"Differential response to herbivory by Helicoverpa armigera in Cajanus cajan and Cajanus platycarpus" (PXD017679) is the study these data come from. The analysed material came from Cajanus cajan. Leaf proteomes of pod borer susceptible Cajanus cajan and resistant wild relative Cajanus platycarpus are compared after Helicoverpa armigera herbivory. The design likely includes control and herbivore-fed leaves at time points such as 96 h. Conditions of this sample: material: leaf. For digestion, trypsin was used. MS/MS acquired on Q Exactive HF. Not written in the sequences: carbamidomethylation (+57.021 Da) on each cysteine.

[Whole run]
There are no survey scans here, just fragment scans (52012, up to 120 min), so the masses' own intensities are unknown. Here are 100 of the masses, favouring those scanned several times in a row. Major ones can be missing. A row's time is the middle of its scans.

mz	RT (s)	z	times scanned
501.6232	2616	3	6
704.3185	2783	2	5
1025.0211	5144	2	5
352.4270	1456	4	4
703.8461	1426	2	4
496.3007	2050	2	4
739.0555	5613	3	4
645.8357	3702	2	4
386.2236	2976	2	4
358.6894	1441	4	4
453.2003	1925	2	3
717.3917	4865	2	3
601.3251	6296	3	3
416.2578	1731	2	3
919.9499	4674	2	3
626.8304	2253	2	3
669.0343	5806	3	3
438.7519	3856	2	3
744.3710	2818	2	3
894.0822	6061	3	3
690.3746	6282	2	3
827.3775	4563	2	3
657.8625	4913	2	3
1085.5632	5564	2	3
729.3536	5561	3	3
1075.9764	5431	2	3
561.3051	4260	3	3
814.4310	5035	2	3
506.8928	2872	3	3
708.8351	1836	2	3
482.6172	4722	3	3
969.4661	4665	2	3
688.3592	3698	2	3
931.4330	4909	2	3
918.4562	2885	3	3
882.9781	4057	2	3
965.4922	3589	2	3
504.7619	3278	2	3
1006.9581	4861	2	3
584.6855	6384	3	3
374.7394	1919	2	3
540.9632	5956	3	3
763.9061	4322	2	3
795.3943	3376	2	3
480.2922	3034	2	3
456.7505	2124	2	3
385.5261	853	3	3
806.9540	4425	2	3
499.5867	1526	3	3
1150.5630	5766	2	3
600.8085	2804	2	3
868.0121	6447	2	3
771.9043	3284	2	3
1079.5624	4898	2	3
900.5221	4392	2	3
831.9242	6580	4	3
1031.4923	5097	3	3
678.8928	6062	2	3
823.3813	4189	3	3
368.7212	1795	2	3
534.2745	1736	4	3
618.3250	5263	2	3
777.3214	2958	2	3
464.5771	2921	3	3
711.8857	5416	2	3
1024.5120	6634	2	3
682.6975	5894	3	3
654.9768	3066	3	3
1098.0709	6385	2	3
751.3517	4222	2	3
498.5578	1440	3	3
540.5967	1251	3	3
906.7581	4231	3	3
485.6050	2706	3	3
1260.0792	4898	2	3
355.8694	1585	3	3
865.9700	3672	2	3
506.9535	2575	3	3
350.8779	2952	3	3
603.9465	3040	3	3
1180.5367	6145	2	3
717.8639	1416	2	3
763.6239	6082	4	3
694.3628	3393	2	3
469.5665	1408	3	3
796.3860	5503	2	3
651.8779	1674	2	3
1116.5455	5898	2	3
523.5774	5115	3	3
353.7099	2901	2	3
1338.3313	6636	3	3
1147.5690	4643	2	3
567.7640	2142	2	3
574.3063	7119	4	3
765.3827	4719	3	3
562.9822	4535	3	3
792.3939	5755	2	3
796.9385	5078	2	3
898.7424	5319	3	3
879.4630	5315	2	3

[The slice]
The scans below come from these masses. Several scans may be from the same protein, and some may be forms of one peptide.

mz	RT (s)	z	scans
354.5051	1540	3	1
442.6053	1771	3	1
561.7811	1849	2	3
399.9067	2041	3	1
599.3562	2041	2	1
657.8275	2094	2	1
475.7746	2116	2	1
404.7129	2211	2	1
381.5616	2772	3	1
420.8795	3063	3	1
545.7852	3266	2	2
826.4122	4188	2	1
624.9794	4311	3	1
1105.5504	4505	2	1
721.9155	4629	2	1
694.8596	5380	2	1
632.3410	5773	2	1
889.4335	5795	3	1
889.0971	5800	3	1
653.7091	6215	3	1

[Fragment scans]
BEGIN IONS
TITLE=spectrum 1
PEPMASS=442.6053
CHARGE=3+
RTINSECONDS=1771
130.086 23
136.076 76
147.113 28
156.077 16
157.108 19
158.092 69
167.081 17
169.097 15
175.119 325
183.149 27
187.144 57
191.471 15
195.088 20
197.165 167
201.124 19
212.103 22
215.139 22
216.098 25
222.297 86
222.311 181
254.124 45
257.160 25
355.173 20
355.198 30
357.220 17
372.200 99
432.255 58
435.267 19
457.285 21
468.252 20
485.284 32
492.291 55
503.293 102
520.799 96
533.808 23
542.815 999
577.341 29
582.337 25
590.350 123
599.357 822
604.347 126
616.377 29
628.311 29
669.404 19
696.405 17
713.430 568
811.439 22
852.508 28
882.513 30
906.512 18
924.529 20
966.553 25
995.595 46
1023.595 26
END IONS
Best match: KITNRPLAGTVR
Certainty: 0.99
Explained peaks:
542.815 → y10^2
599.357 → y11^2
713.430 → y7
175.119 → y1
590.350 → y11-18^2
503.293 → y5
372.200 → TNR internal
158.092 → y1-17
432.255 → y4
187.144 → IT-28 internal
492.291 → y9^2
485.284 → y5-18
616.377 → y6
852.508 → y8-17
257.160 → y2-17
216.098 → TN internal
966.553 → y9-17
533.808 → y10-18^2
215.139 → IT internal
435.267 → y8^2
201.124 → TV internal
157.108 → y1-18
696.405 → y7-17
357.220 → y7^2

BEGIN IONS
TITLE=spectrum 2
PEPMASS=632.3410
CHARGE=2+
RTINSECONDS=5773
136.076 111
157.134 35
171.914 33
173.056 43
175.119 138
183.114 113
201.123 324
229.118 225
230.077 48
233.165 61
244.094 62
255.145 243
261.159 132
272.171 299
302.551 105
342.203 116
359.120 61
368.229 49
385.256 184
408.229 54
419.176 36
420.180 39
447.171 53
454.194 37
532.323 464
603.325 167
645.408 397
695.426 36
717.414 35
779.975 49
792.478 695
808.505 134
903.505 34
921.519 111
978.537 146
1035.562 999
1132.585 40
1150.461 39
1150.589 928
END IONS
Best match: IDGGEFLFLPR
Certainty: 0.99
Explained peaks:
1035.562 → y9
1150.589 → y10
792.478 → y6
532.323 → y4
645.408 → y5
201.123 → a2
272.171 → y2
255.145 → y2-17
229.118 → b2
385.256 → y3
978.537 → y8
175.119 → y1
261.159 → FL internal
921.519 → y7
244.094 → GGE internal
233.165 → FL-28 internal
359.120 → DGGE internal
408.229 → FLF internal
368.229 → y3-17
230.077 → DGG internal
173.056 → DG internal
1132.585 → y10-18
454.194 → b5-18
903.505 → y7-18

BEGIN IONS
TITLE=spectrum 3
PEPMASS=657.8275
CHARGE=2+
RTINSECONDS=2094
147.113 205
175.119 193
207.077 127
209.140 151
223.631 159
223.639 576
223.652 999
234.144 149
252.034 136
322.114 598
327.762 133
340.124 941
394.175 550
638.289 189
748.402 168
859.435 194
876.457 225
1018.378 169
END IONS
Best match: DSHVQAAVICSK
Certainty: 0.99
Explained peaks:
340.124 → b3
322.114 → b3-18
394.175 → y3
876.457 → y8
147.113 → y1
859.435 → y8-17
638.289 → b6
748.402 → y7
234.144 → y2

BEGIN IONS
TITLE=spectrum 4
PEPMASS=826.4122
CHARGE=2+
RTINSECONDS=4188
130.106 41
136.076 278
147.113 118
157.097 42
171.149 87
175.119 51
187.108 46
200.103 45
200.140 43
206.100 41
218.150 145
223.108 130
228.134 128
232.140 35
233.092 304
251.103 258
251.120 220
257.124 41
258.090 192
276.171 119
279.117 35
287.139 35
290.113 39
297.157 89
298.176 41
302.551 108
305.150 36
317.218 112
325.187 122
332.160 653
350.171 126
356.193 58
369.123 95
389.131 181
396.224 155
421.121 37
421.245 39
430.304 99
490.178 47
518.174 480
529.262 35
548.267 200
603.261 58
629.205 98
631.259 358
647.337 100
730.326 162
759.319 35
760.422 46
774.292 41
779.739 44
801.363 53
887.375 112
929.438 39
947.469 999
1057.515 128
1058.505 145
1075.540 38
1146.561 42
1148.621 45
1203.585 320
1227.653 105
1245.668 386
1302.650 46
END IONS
Best match: YSVVGAQPCMEIVAK
Certainty: 0.99
Explained peaks:
947.469 → y8
332.160 → b3-18
518.174 → PCME internal
631.259 → PCMEI internal
1203.585 → y11
233.092 → b2-18
136.076 → imm. Y
251.103 → b2
258.090 → PC internal
389.131 → PCM internal
730.326 → PCMEIV internal
218.150 → y2
1058.505 → y9-17
223.108 → a2
1057.515 → y9-18
228.134 → VGA internal
350.171 → b3
147.113 → y1
317.218 → y3
430.304 → y4
297.157 → AQP internal
356.193 → VGAQ internal
187.108 → SV internal
1302.650 → y12
200.103 → AQ internal
200.140 → y2-18
157.097 → VG internal
1146.561 → y10
257.124 → GAQ internal
421.121 → CME internal
529.262 → y9-18^2
Likely co-fragmented peptide: MFKPSLSTIVGENTK (2+), giving b2 279.117, y5 548.267, y6 647.337, y7 760.422, y11 1148.621, y12 1245.668

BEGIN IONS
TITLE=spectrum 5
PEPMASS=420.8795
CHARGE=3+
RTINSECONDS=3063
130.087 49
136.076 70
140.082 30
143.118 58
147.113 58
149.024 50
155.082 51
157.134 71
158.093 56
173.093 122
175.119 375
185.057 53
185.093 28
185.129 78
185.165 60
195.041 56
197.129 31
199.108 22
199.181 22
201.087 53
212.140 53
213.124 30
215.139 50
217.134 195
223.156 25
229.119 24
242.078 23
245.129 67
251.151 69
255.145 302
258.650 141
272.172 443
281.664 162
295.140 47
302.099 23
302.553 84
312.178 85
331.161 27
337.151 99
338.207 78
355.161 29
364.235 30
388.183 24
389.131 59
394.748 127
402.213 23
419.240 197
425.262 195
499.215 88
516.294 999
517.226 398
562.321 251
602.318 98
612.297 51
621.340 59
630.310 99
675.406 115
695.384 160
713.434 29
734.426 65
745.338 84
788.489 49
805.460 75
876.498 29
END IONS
Best match: no reliable match

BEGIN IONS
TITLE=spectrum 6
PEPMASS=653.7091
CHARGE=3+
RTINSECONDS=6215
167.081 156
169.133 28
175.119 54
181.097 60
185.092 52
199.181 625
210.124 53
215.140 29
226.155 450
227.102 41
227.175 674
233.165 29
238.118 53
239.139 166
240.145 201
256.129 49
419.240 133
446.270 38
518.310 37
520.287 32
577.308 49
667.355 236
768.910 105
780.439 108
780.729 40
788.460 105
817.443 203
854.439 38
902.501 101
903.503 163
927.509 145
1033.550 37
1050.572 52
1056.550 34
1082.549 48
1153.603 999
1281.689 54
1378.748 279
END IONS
Best match: LLVPSAPKPEFIFTPFR
Certainty: 0.99
Explained peaks:
1153.603 → y9
227.175 → b2
199.181 → a2
226.155 → PK internal
1378.748 → y11
667.355 → y5
817.443 → y14^2
167.081 → PS-18 internal
927.509 → y7
419.240 → y3
780.439 → y6
768.910 → y13^2
1281.689 → y10
175.119 → y1
210.124 → y3^2
238.118 → PSA-18 internal
185.092 → PS internal
256.129 → PSA internal
577.308 → y9^2
227.102 → PE internal
1056.550 → y8
520.287 → y4

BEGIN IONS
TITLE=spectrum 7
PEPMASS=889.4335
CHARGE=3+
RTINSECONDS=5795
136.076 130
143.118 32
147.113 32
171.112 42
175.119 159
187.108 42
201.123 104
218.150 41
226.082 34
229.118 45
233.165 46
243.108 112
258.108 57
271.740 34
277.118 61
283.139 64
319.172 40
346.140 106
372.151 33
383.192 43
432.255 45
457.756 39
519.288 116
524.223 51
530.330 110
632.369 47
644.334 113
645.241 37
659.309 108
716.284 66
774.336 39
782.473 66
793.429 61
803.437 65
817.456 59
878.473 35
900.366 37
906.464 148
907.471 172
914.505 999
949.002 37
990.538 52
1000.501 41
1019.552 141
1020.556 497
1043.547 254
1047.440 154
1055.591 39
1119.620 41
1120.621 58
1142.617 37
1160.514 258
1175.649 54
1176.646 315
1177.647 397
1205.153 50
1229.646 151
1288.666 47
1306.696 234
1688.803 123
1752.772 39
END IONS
Best match: EDERDAPSFLFESVEPGQLSSIGR selected as M+1
Certainty: 0.99
Explained peaks:
914.505 → y9
1160.514 → b10
1043.547 → y10
175.119 → y1
1047.440 → b9
1229.646 → y12
519.288 → y5
716.284 → b6
283.139 → PGQ internal
817.456 → y8
524.223 → b9^2
632.369 → y6
432.255 → y4
383.192 → VEPG internal
457.756 → y9^2
1142.617 → y11
900.366 → b8
645.241 → b5

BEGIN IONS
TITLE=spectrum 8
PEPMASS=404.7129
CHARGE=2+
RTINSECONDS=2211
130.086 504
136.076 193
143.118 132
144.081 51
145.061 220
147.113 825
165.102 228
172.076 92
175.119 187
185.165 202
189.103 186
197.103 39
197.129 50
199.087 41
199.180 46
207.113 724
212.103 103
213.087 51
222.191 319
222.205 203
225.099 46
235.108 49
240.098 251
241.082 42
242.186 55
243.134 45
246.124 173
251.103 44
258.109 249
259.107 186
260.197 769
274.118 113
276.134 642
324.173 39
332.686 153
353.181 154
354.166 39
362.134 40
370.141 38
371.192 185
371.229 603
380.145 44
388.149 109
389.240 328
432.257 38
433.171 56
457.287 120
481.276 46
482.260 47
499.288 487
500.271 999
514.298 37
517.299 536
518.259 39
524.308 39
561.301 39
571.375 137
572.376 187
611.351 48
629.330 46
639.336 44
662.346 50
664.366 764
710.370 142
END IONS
Best match: GSFQELK
Certainty: 0.90
Explained peaks:
500.271 → y4-17
147.113 → y1
260.197 → y2
664.366 → y5
207.113 → SF-28 internal
276.134 → FQ internal
371.229 → y3-18
517.299 → y4
130.086 → y1-17
499.288 → y4-18
389.240 → y3
240.098 → QE-18 internal
258.109 → QE internal
145.061 → b2
371.192 → QEL internal
353.181 → QEL-18 internal
332.686 → y5^2
274.118 → b3-18
242.186 → y2-18
235.108 → SF internal
243.134 → EL internal
324.173 → y5-17^2
518.259 → FQEL internal

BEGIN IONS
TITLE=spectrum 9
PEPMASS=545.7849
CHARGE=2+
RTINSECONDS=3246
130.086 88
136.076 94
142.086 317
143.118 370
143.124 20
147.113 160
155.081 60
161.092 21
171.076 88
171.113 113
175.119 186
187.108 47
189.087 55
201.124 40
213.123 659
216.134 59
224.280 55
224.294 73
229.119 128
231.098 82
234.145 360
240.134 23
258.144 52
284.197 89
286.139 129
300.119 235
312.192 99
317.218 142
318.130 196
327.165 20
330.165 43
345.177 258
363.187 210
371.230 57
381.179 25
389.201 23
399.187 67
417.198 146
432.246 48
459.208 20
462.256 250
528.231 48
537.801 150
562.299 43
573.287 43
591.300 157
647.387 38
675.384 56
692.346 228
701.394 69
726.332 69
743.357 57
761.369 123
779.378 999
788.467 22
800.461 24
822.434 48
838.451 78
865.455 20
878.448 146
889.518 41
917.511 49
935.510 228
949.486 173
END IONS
Best match: GLSLEDIESK
Certainty: 0.99
Explained peaks:
143.118 → a2
234.145 → y2
345.177 → y3-18
363.187 → y3
147.113 → y1
591.300 → y5
171.113 → b2
130.086 → y1-17
216.134 → y2-18
371.230 → b4
258.144 → b3
330.165 → SLE internal
573.287 → y5-18
240.134 → b3-18

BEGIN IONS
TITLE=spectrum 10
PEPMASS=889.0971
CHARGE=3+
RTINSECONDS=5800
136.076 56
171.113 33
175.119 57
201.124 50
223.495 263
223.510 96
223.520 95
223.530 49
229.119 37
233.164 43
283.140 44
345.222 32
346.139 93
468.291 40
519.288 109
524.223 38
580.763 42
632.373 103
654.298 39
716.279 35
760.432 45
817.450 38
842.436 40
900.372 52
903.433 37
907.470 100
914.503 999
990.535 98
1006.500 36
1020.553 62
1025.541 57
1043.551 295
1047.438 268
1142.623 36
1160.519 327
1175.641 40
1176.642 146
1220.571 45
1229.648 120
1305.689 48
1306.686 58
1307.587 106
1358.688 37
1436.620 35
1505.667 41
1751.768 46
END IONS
Best match: EDERDAPSFLFESVEPGQLSSIGR
Certainty: 0.99
Explained peaks:
914.503 → y9
1160.519 → b10
1043.551 → y10
1047.438 → b9
1229.648 → y12
519.288 → y5
1307.587 → b11
632.373 → y6
175.119 → y1
1025.541 → y10-18
900.372 → b8
201.124 → LS internal
1751.768 → b15
760.432 → y7
283.140 → PGQ internal
580.763 → b10^2
1505.667 → b13-18
654.298 → b11^2
817.450 → y8
524.223 → b9^2
229.119 → VE internal
1358.688 → y13
1142.623 → y11
1436.620 → b12
716.279 → b6
171.113 → IG internal
345.222 → y3

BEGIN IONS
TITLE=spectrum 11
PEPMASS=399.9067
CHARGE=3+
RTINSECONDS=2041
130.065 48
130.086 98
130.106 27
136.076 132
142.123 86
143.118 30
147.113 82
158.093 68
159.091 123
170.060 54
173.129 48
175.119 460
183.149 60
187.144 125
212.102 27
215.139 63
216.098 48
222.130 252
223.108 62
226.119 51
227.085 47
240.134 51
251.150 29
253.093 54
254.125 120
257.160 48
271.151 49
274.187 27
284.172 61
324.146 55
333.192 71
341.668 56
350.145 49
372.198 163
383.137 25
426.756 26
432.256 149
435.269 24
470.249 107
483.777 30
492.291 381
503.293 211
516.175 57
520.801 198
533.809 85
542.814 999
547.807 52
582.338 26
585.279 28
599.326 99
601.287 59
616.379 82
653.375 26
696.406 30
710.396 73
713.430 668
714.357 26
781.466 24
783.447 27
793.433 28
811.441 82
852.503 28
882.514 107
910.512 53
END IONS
Against scan 1, the neutral mass is about 128.10 Da lighter. Shared peaks include that scan's y1, y4, y5, y6, y7, y8^2, y9^2 and y10^2.
Best match: ITNRPLAGTVR
Certainty: 0.99
Explained peaks:
542.814 → y10^2
713.430 → y7
175.119 → y1
492.291 → y9^2
503.293 → y5
372.198 → TNR internal
432.256 → y4
187.144 → a2
533.809 → y10-18^2
616.379 → y6
158.093 → y1-17
215.139 → b2
271.151 → NR internal
216.098 → TN internal
257.160 → y2-17
696.406 → y7-17
483.777 → y9-17^2
852.503 → y8-17
274.187 → y2
426.756 → y8-17^2
582.338 → b5
435.269 → y8^2

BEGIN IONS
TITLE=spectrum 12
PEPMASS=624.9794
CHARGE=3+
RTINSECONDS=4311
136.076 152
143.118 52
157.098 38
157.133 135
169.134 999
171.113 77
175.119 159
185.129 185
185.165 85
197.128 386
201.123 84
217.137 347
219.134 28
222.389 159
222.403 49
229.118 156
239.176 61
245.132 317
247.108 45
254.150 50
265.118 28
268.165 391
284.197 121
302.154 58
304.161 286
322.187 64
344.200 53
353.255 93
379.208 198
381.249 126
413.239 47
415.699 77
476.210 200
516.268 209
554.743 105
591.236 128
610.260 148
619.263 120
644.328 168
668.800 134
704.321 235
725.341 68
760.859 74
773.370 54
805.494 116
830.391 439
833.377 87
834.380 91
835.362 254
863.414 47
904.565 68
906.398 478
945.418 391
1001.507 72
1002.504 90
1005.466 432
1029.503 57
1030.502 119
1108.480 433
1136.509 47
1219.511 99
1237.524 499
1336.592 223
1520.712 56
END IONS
Best match: GVPVALVEYDGEQHGFR
Certainty: 0.75
Explained peaks:
1237.524 → y10
830.391 → y7
1108.480 → y9
945.418 → y8
268.165 → PVA internal
1336.592 → y11
516.268 → y4
379.208 → y3
644.328 → y5
175.119 → y1
136.076 → imm. Y
610.260 → y10-18^2
668.800 → y11^2
381.249 → PVAL internal
284.197 → VAL internal
619.263 → y10^2
554.743 → y9^2
1219.511 → y10-18
415.699 → y7^2
760.859 → y13^2
725.341 → y12^2
322.187 → y2
1520.712 → y13
773.370 → y6
254.150 → b3
413.239 → ALVE internal
157.098 → b2

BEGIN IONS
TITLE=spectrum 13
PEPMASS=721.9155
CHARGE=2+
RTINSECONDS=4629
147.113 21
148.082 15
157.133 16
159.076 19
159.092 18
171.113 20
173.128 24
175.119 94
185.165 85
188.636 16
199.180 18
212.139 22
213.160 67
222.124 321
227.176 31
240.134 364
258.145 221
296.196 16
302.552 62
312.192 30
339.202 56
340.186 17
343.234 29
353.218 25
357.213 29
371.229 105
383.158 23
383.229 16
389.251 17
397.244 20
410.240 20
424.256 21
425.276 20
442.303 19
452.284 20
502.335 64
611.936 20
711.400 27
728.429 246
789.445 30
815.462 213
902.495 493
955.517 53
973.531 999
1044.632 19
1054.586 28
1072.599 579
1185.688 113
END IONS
Best match: GSILVASSPEILTR
Certainty: 0.99
Explained peaks:
973.531 → y9
1072.599 → y10
902.495 → y8
240.134 → b3-18
728.429 → y6
258.145 → b3
815.462 → y7
1185.688 → y11
371.229 → b4
175.119 → y1
185.165 → LV-28 internal
213.160 → LV internal
502.335 → y4
955.517 → y9-18
227.176 → IL internal
343.234 → a4
1054.586 → b11
711.400 → y6-17
353.218 → b4-18
452.284 → b5-18
171.113 → VA internal
159.076 → AS internal
199.180 → IL-28 internal
389.251 → y3
340.186 → PEI internal

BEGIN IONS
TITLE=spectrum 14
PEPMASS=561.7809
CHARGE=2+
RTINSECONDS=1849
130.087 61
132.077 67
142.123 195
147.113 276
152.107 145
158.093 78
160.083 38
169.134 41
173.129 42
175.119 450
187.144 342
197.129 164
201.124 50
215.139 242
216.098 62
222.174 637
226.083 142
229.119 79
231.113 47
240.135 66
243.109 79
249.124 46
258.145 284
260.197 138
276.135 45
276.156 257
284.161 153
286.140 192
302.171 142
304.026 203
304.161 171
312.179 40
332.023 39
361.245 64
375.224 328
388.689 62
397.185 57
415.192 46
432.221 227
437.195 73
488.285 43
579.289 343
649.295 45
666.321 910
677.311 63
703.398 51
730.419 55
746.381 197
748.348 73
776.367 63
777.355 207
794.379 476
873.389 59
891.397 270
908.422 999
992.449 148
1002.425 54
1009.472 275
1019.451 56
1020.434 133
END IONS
Best match: LTNQSFQER
Certainty: 0.99
Explained peaks:
908.422 → y7
666.321 → y5
794.379 → y6
175.119 → y1
579.289 → y4
187.144 → a2
1009.472 → y8
891.397 → y7-17
215.139 → b2
432.221 → y3
777.355 → y6-17
304.161 → y2
197.129 → b2-18
992.449 → y8-17
243.109 → NQ internal
158.093 → y1-17
776.367 → y6-18
216.098 → TN internal
388.689 → y6-18^2
415.192 → y3-17
649.295 → y5-17
276.135 → FQ internal

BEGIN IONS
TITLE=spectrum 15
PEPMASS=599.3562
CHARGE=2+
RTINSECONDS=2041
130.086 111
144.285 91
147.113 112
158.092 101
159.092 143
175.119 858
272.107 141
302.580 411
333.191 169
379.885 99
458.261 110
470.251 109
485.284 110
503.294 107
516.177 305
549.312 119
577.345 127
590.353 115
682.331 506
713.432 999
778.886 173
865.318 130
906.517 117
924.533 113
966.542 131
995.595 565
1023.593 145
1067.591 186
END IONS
The same neutral mass as scan 11, at another charge and at about the same time. Recurring here: that scan's y1, y5 and y7.
Best match: ITNRPLAGTVR
Certainty: 0.90
Explained peaks:
713.432 → y7
175.119 → y1
995.595 → a10
1067.591 → y10-17
1023.593 → b10
966.542 → y9-17
906.517 → b9-18
590.353 → prec-18^2
924.533 → b9
485.284 → b4
503.294 → y5
158.092 → y1-17

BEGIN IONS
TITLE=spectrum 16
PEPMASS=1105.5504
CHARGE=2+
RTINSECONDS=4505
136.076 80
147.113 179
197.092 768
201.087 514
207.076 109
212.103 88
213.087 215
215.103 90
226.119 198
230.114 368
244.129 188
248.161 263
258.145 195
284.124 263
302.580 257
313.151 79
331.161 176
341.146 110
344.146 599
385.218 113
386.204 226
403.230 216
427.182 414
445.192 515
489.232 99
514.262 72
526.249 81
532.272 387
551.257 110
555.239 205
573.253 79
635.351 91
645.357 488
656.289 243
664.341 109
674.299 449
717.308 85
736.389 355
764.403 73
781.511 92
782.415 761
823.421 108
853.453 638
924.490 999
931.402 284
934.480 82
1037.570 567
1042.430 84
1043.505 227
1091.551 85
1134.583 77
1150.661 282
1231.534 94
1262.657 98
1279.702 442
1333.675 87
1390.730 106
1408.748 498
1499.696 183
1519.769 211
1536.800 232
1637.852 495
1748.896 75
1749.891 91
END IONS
Best match: [+42.0106]-TAETQTQEELLAAHLEQQK
Certainty: 0.99
Explained peaks:
924.490 → y8
197.092 → b2-18
782.415 → y6
853.453 → y7
344.146 → b3
1037.570 → y9
445.192 → b4
201.087 → AE internal
1408.748 → y12
1637.852 → y14
645.357 → y5
674.299 → b6
1279.702 → y11
427.182 → b4-18
532.272 → y4
230.114 → TQ internal
931.402 → b8
1150.661 → y10
656.289 → b6-18
1536.800 → y13
386.204 → y3-17
403.230 → y3
1519.769 → y13-17
555.239 → b5-18
258.145 → y2-17
147.113 → y1
331.161 → TQT internal
385.218 → y3-18
1390.730 → y12-18
1749.891 → y15-17 13C
215.103 → b2
212.103 → TQ-18 internal
1042.430 → b9-18
313.151 → TQT-18 internal
573.253 → b5
1748.896 → y15-17
764.403 → y6-18
514.262 → y4-18

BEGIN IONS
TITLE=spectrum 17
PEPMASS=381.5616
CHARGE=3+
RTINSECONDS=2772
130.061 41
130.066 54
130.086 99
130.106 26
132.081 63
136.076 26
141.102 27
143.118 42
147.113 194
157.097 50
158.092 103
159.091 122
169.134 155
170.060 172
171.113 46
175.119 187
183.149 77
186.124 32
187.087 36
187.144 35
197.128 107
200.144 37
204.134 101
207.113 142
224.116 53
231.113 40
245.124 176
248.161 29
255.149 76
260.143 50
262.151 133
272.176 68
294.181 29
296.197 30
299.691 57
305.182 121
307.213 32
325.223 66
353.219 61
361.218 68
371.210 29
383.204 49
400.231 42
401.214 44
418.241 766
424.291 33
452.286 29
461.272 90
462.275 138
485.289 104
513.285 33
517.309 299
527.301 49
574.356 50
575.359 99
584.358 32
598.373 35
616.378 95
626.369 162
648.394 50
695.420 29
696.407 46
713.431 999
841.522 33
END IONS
Best match: LGMKPVVGVSR
Certainty: 0.99
Explained peaks:
713.431 → y7
418.241 → y4
517.309 → y5
175.119 → y1
245.124 → y2-17
626.369 → b6
169.134 → PV-28 internal
207.113 → b4-17^2
262.151 → y2
197.128 → PV internal
158.092 → y1-17
616.378 → y6
255.149 → b5-18^2
361.218 → y3
325.223 → KPV internal
353.219 → PVVG internal
260.143 → MK internal
157.097 → VG internal
527.301 → b5
696.407 → y7-17
171.113 → b2
401.214 → y4-17
400.231 → y4-18
143.118 → a2
598.373 → y6-18
841.522 → y8
424.291 → KPVV internal
296.197 → PVV internal
452.286 → PVVGV internal
695.420 → y7-18

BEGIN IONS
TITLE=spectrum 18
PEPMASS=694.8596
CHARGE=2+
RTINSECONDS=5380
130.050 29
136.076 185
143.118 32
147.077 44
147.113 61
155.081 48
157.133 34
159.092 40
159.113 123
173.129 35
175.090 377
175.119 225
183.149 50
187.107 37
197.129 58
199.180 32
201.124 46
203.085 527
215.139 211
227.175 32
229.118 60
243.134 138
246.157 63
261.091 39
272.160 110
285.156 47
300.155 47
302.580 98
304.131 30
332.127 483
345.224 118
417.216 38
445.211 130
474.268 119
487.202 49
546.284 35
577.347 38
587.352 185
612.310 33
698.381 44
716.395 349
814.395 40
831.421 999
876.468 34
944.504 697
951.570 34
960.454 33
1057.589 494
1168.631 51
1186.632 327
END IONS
Best match: AMELIDELEVAR
Certainty: 0.99
Explained peaks:
831.421 → y7
944.504 → y8
203.085 → b2
1057.589 → y9
332.127 → b3
175.090 → a2
716.395 → y6
1186.632 → y10
175.119 → y1
215.139 → EL-28 internal
587.352 → y5
243.134 → EL internal
445.211 → b4
474.268 → y4
345.224 → y3
246.157 → y2
229.118 → ID internal
1168.631 → y10-18
487.202 → DELE internal
300.155 → EVA internal
201.124 → ID-28 internal
698.381 → y6-18
814.395 → y7-17
261.091 → ME internal
417.216 → a4
199.180 → LI-28 internal
227.175 → LI internal
304.131 → a3

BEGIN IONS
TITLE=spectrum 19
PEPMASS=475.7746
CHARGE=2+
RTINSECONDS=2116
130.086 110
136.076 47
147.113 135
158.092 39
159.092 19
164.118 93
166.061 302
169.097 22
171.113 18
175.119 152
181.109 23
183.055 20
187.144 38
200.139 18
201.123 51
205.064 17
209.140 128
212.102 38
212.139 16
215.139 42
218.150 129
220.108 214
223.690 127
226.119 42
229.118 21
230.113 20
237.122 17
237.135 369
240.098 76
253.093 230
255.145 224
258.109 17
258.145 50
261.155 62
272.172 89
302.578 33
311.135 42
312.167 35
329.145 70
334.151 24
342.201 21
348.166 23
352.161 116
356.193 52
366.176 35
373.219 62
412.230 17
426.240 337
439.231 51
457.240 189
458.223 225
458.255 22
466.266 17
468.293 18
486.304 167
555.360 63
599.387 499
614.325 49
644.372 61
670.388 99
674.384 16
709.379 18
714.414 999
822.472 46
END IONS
Best match: VHDIITPR
Certainty: 0.99
Explained peaks:
714.414 → y6
599.387 → y5
237.135 → b2
426.240 → y7^2
253.093 → HD internal
255.145 → y2-17
486.304 → y4
175.119 → y1
209.140 → a2
352.161 → b3
272.172 → y2
373.219 → y3
356.193 → y3-17
201.123 → DI-28 internal
215.139 → IT internal
158.092 → y1-17
187.144 → IT-28 internal
366.176 → HDI internal
334.151 → b3-18
342.201 → DII internal
229.118 → DI internal
468.293 → y4-18

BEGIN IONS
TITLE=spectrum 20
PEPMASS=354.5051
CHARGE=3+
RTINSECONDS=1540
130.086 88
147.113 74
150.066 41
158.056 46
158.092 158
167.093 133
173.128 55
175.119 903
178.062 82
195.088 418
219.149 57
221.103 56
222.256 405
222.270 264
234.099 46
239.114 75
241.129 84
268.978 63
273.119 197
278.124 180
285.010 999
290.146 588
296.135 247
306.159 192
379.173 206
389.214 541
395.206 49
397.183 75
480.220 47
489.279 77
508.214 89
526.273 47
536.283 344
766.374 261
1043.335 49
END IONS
Best match: TGHTEFVDR
Certainty: 0.99
Explained peaks:
175.119 → y1
290.146 → y2
389.214 → y3
195.088 → GH internal
536.283 → y4
766.374 → y6
296.135 → b3
379.173 → b4-18
273.119 → y2-17
278.124 → b3-18
158.092 → y1-17
167.093 → GH-28 internal
508.214 → b5-18
239.114 → HT internal
397.183 → b4
221.103 → HT-18 internal

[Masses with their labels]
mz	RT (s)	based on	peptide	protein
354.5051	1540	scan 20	TGHTEFVDR	UBX domain-containing protein 1 (A0A151QZH5)
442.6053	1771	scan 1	KITNRPLAGTVR	anthranilate synthase (A0A151TQB5)
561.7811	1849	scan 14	LTNQSFQER	UBX domain-containing protein 1 (A0A151QZH5)
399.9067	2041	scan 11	ITNRPLAGTVR	anthranilate synthase (A0A151TQB5)
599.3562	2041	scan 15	ITNRPLAGTVR	anthranilate synthase (A0A151TQB5)
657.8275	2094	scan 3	DSHVQAAVICSK	Reticuline oxidase-like protein (A0A151S4B8)
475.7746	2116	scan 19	VHDIITPR	anthranilate synthase (A0A151TQB5)
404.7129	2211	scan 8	GSFQELK	D-xylose-proton symporter-like 3 (A0A151RRZ2)
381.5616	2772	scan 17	LGMKPVVGVSR	Nascent polypeptide-associated complex subunit alpha-like protein (A0A151TAQ4)
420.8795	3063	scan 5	unlabelled	-
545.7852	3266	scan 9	GLSLEDIESK	D-xylose-proton symporter-like 3 (A0A151RRZ2)
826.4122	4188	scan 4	YSVVGAQPCMEIVAK	anthranilate synthase (A0A151TQB5)
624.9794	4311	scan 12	GVPVALVEYDGEQHGFR (uncertain)	-
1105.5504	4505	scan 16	[+42.0106]-TAETQTQEELLAAHLEQQK	Nascent polypeptide-associated complex subunit alpha-like protein (A0A151TAQ4)
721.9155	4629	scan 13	GSILVASSPEILTR	anthranilate synthase (A0A151TQB5)
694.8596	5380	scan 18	AMELIDELEVAR	anthranilate synthase (A0A151TQB5)
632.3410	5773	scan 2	IDGGEFLFLPR	UBX domain-containing protein 1 (A0A151QZH5)
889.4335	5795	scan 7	EDERDAPSFLFESVEPGQLSSIGR selected as M+1	anthranilate synthase (A0A151TQB5)
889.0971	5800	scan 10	EDERDAPSFLFESVEPGQLSSIGR	anthranilate synthase (A0A151TQB5)
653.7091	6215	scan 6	LLVPSAPKPEFIFTPFR	Reticuline oxidase-like protein (A0A151S4B8)

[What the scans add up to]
- Scans 1, 4, 7, 10, 11, 13, 15, 18 and 19: 7 peptides of anthranilate synthase (KK1_008417, A0A151TQB5). These scans cover residues 84-122, 225-232, 315-328, 333-344 and 441-452 of its 545 residues.
- Scans 2, 14 and 20: 3 peptides of UBX domain-containing protein 1 (KK1_043293, A0A151QZH5). These scans cover residues 65-73, 349-357 and 376-386 of its 413 residues.
- Scans 3 and 6: 2 peptides of Reticuline oxidase-like protein (KK1_028582, A0A151S4B8). These scans cover residues 69-97 of its 385 residues.
- Scans 8 and 9: 2 peptides of D-xylose-proton symporter-like 3 (KK1_033187, A0A151RRZ2). These scans cover residues 298-304 and 546-555 of its 558 residues.
- Scans 16 and 17: 2 peptides of Nascent polypeptide-associated complex subunit alpha-like protein (KK1_018702, A0A151TAQ4). These scans cover residues 2-20 and 75-85 of its 203 residues.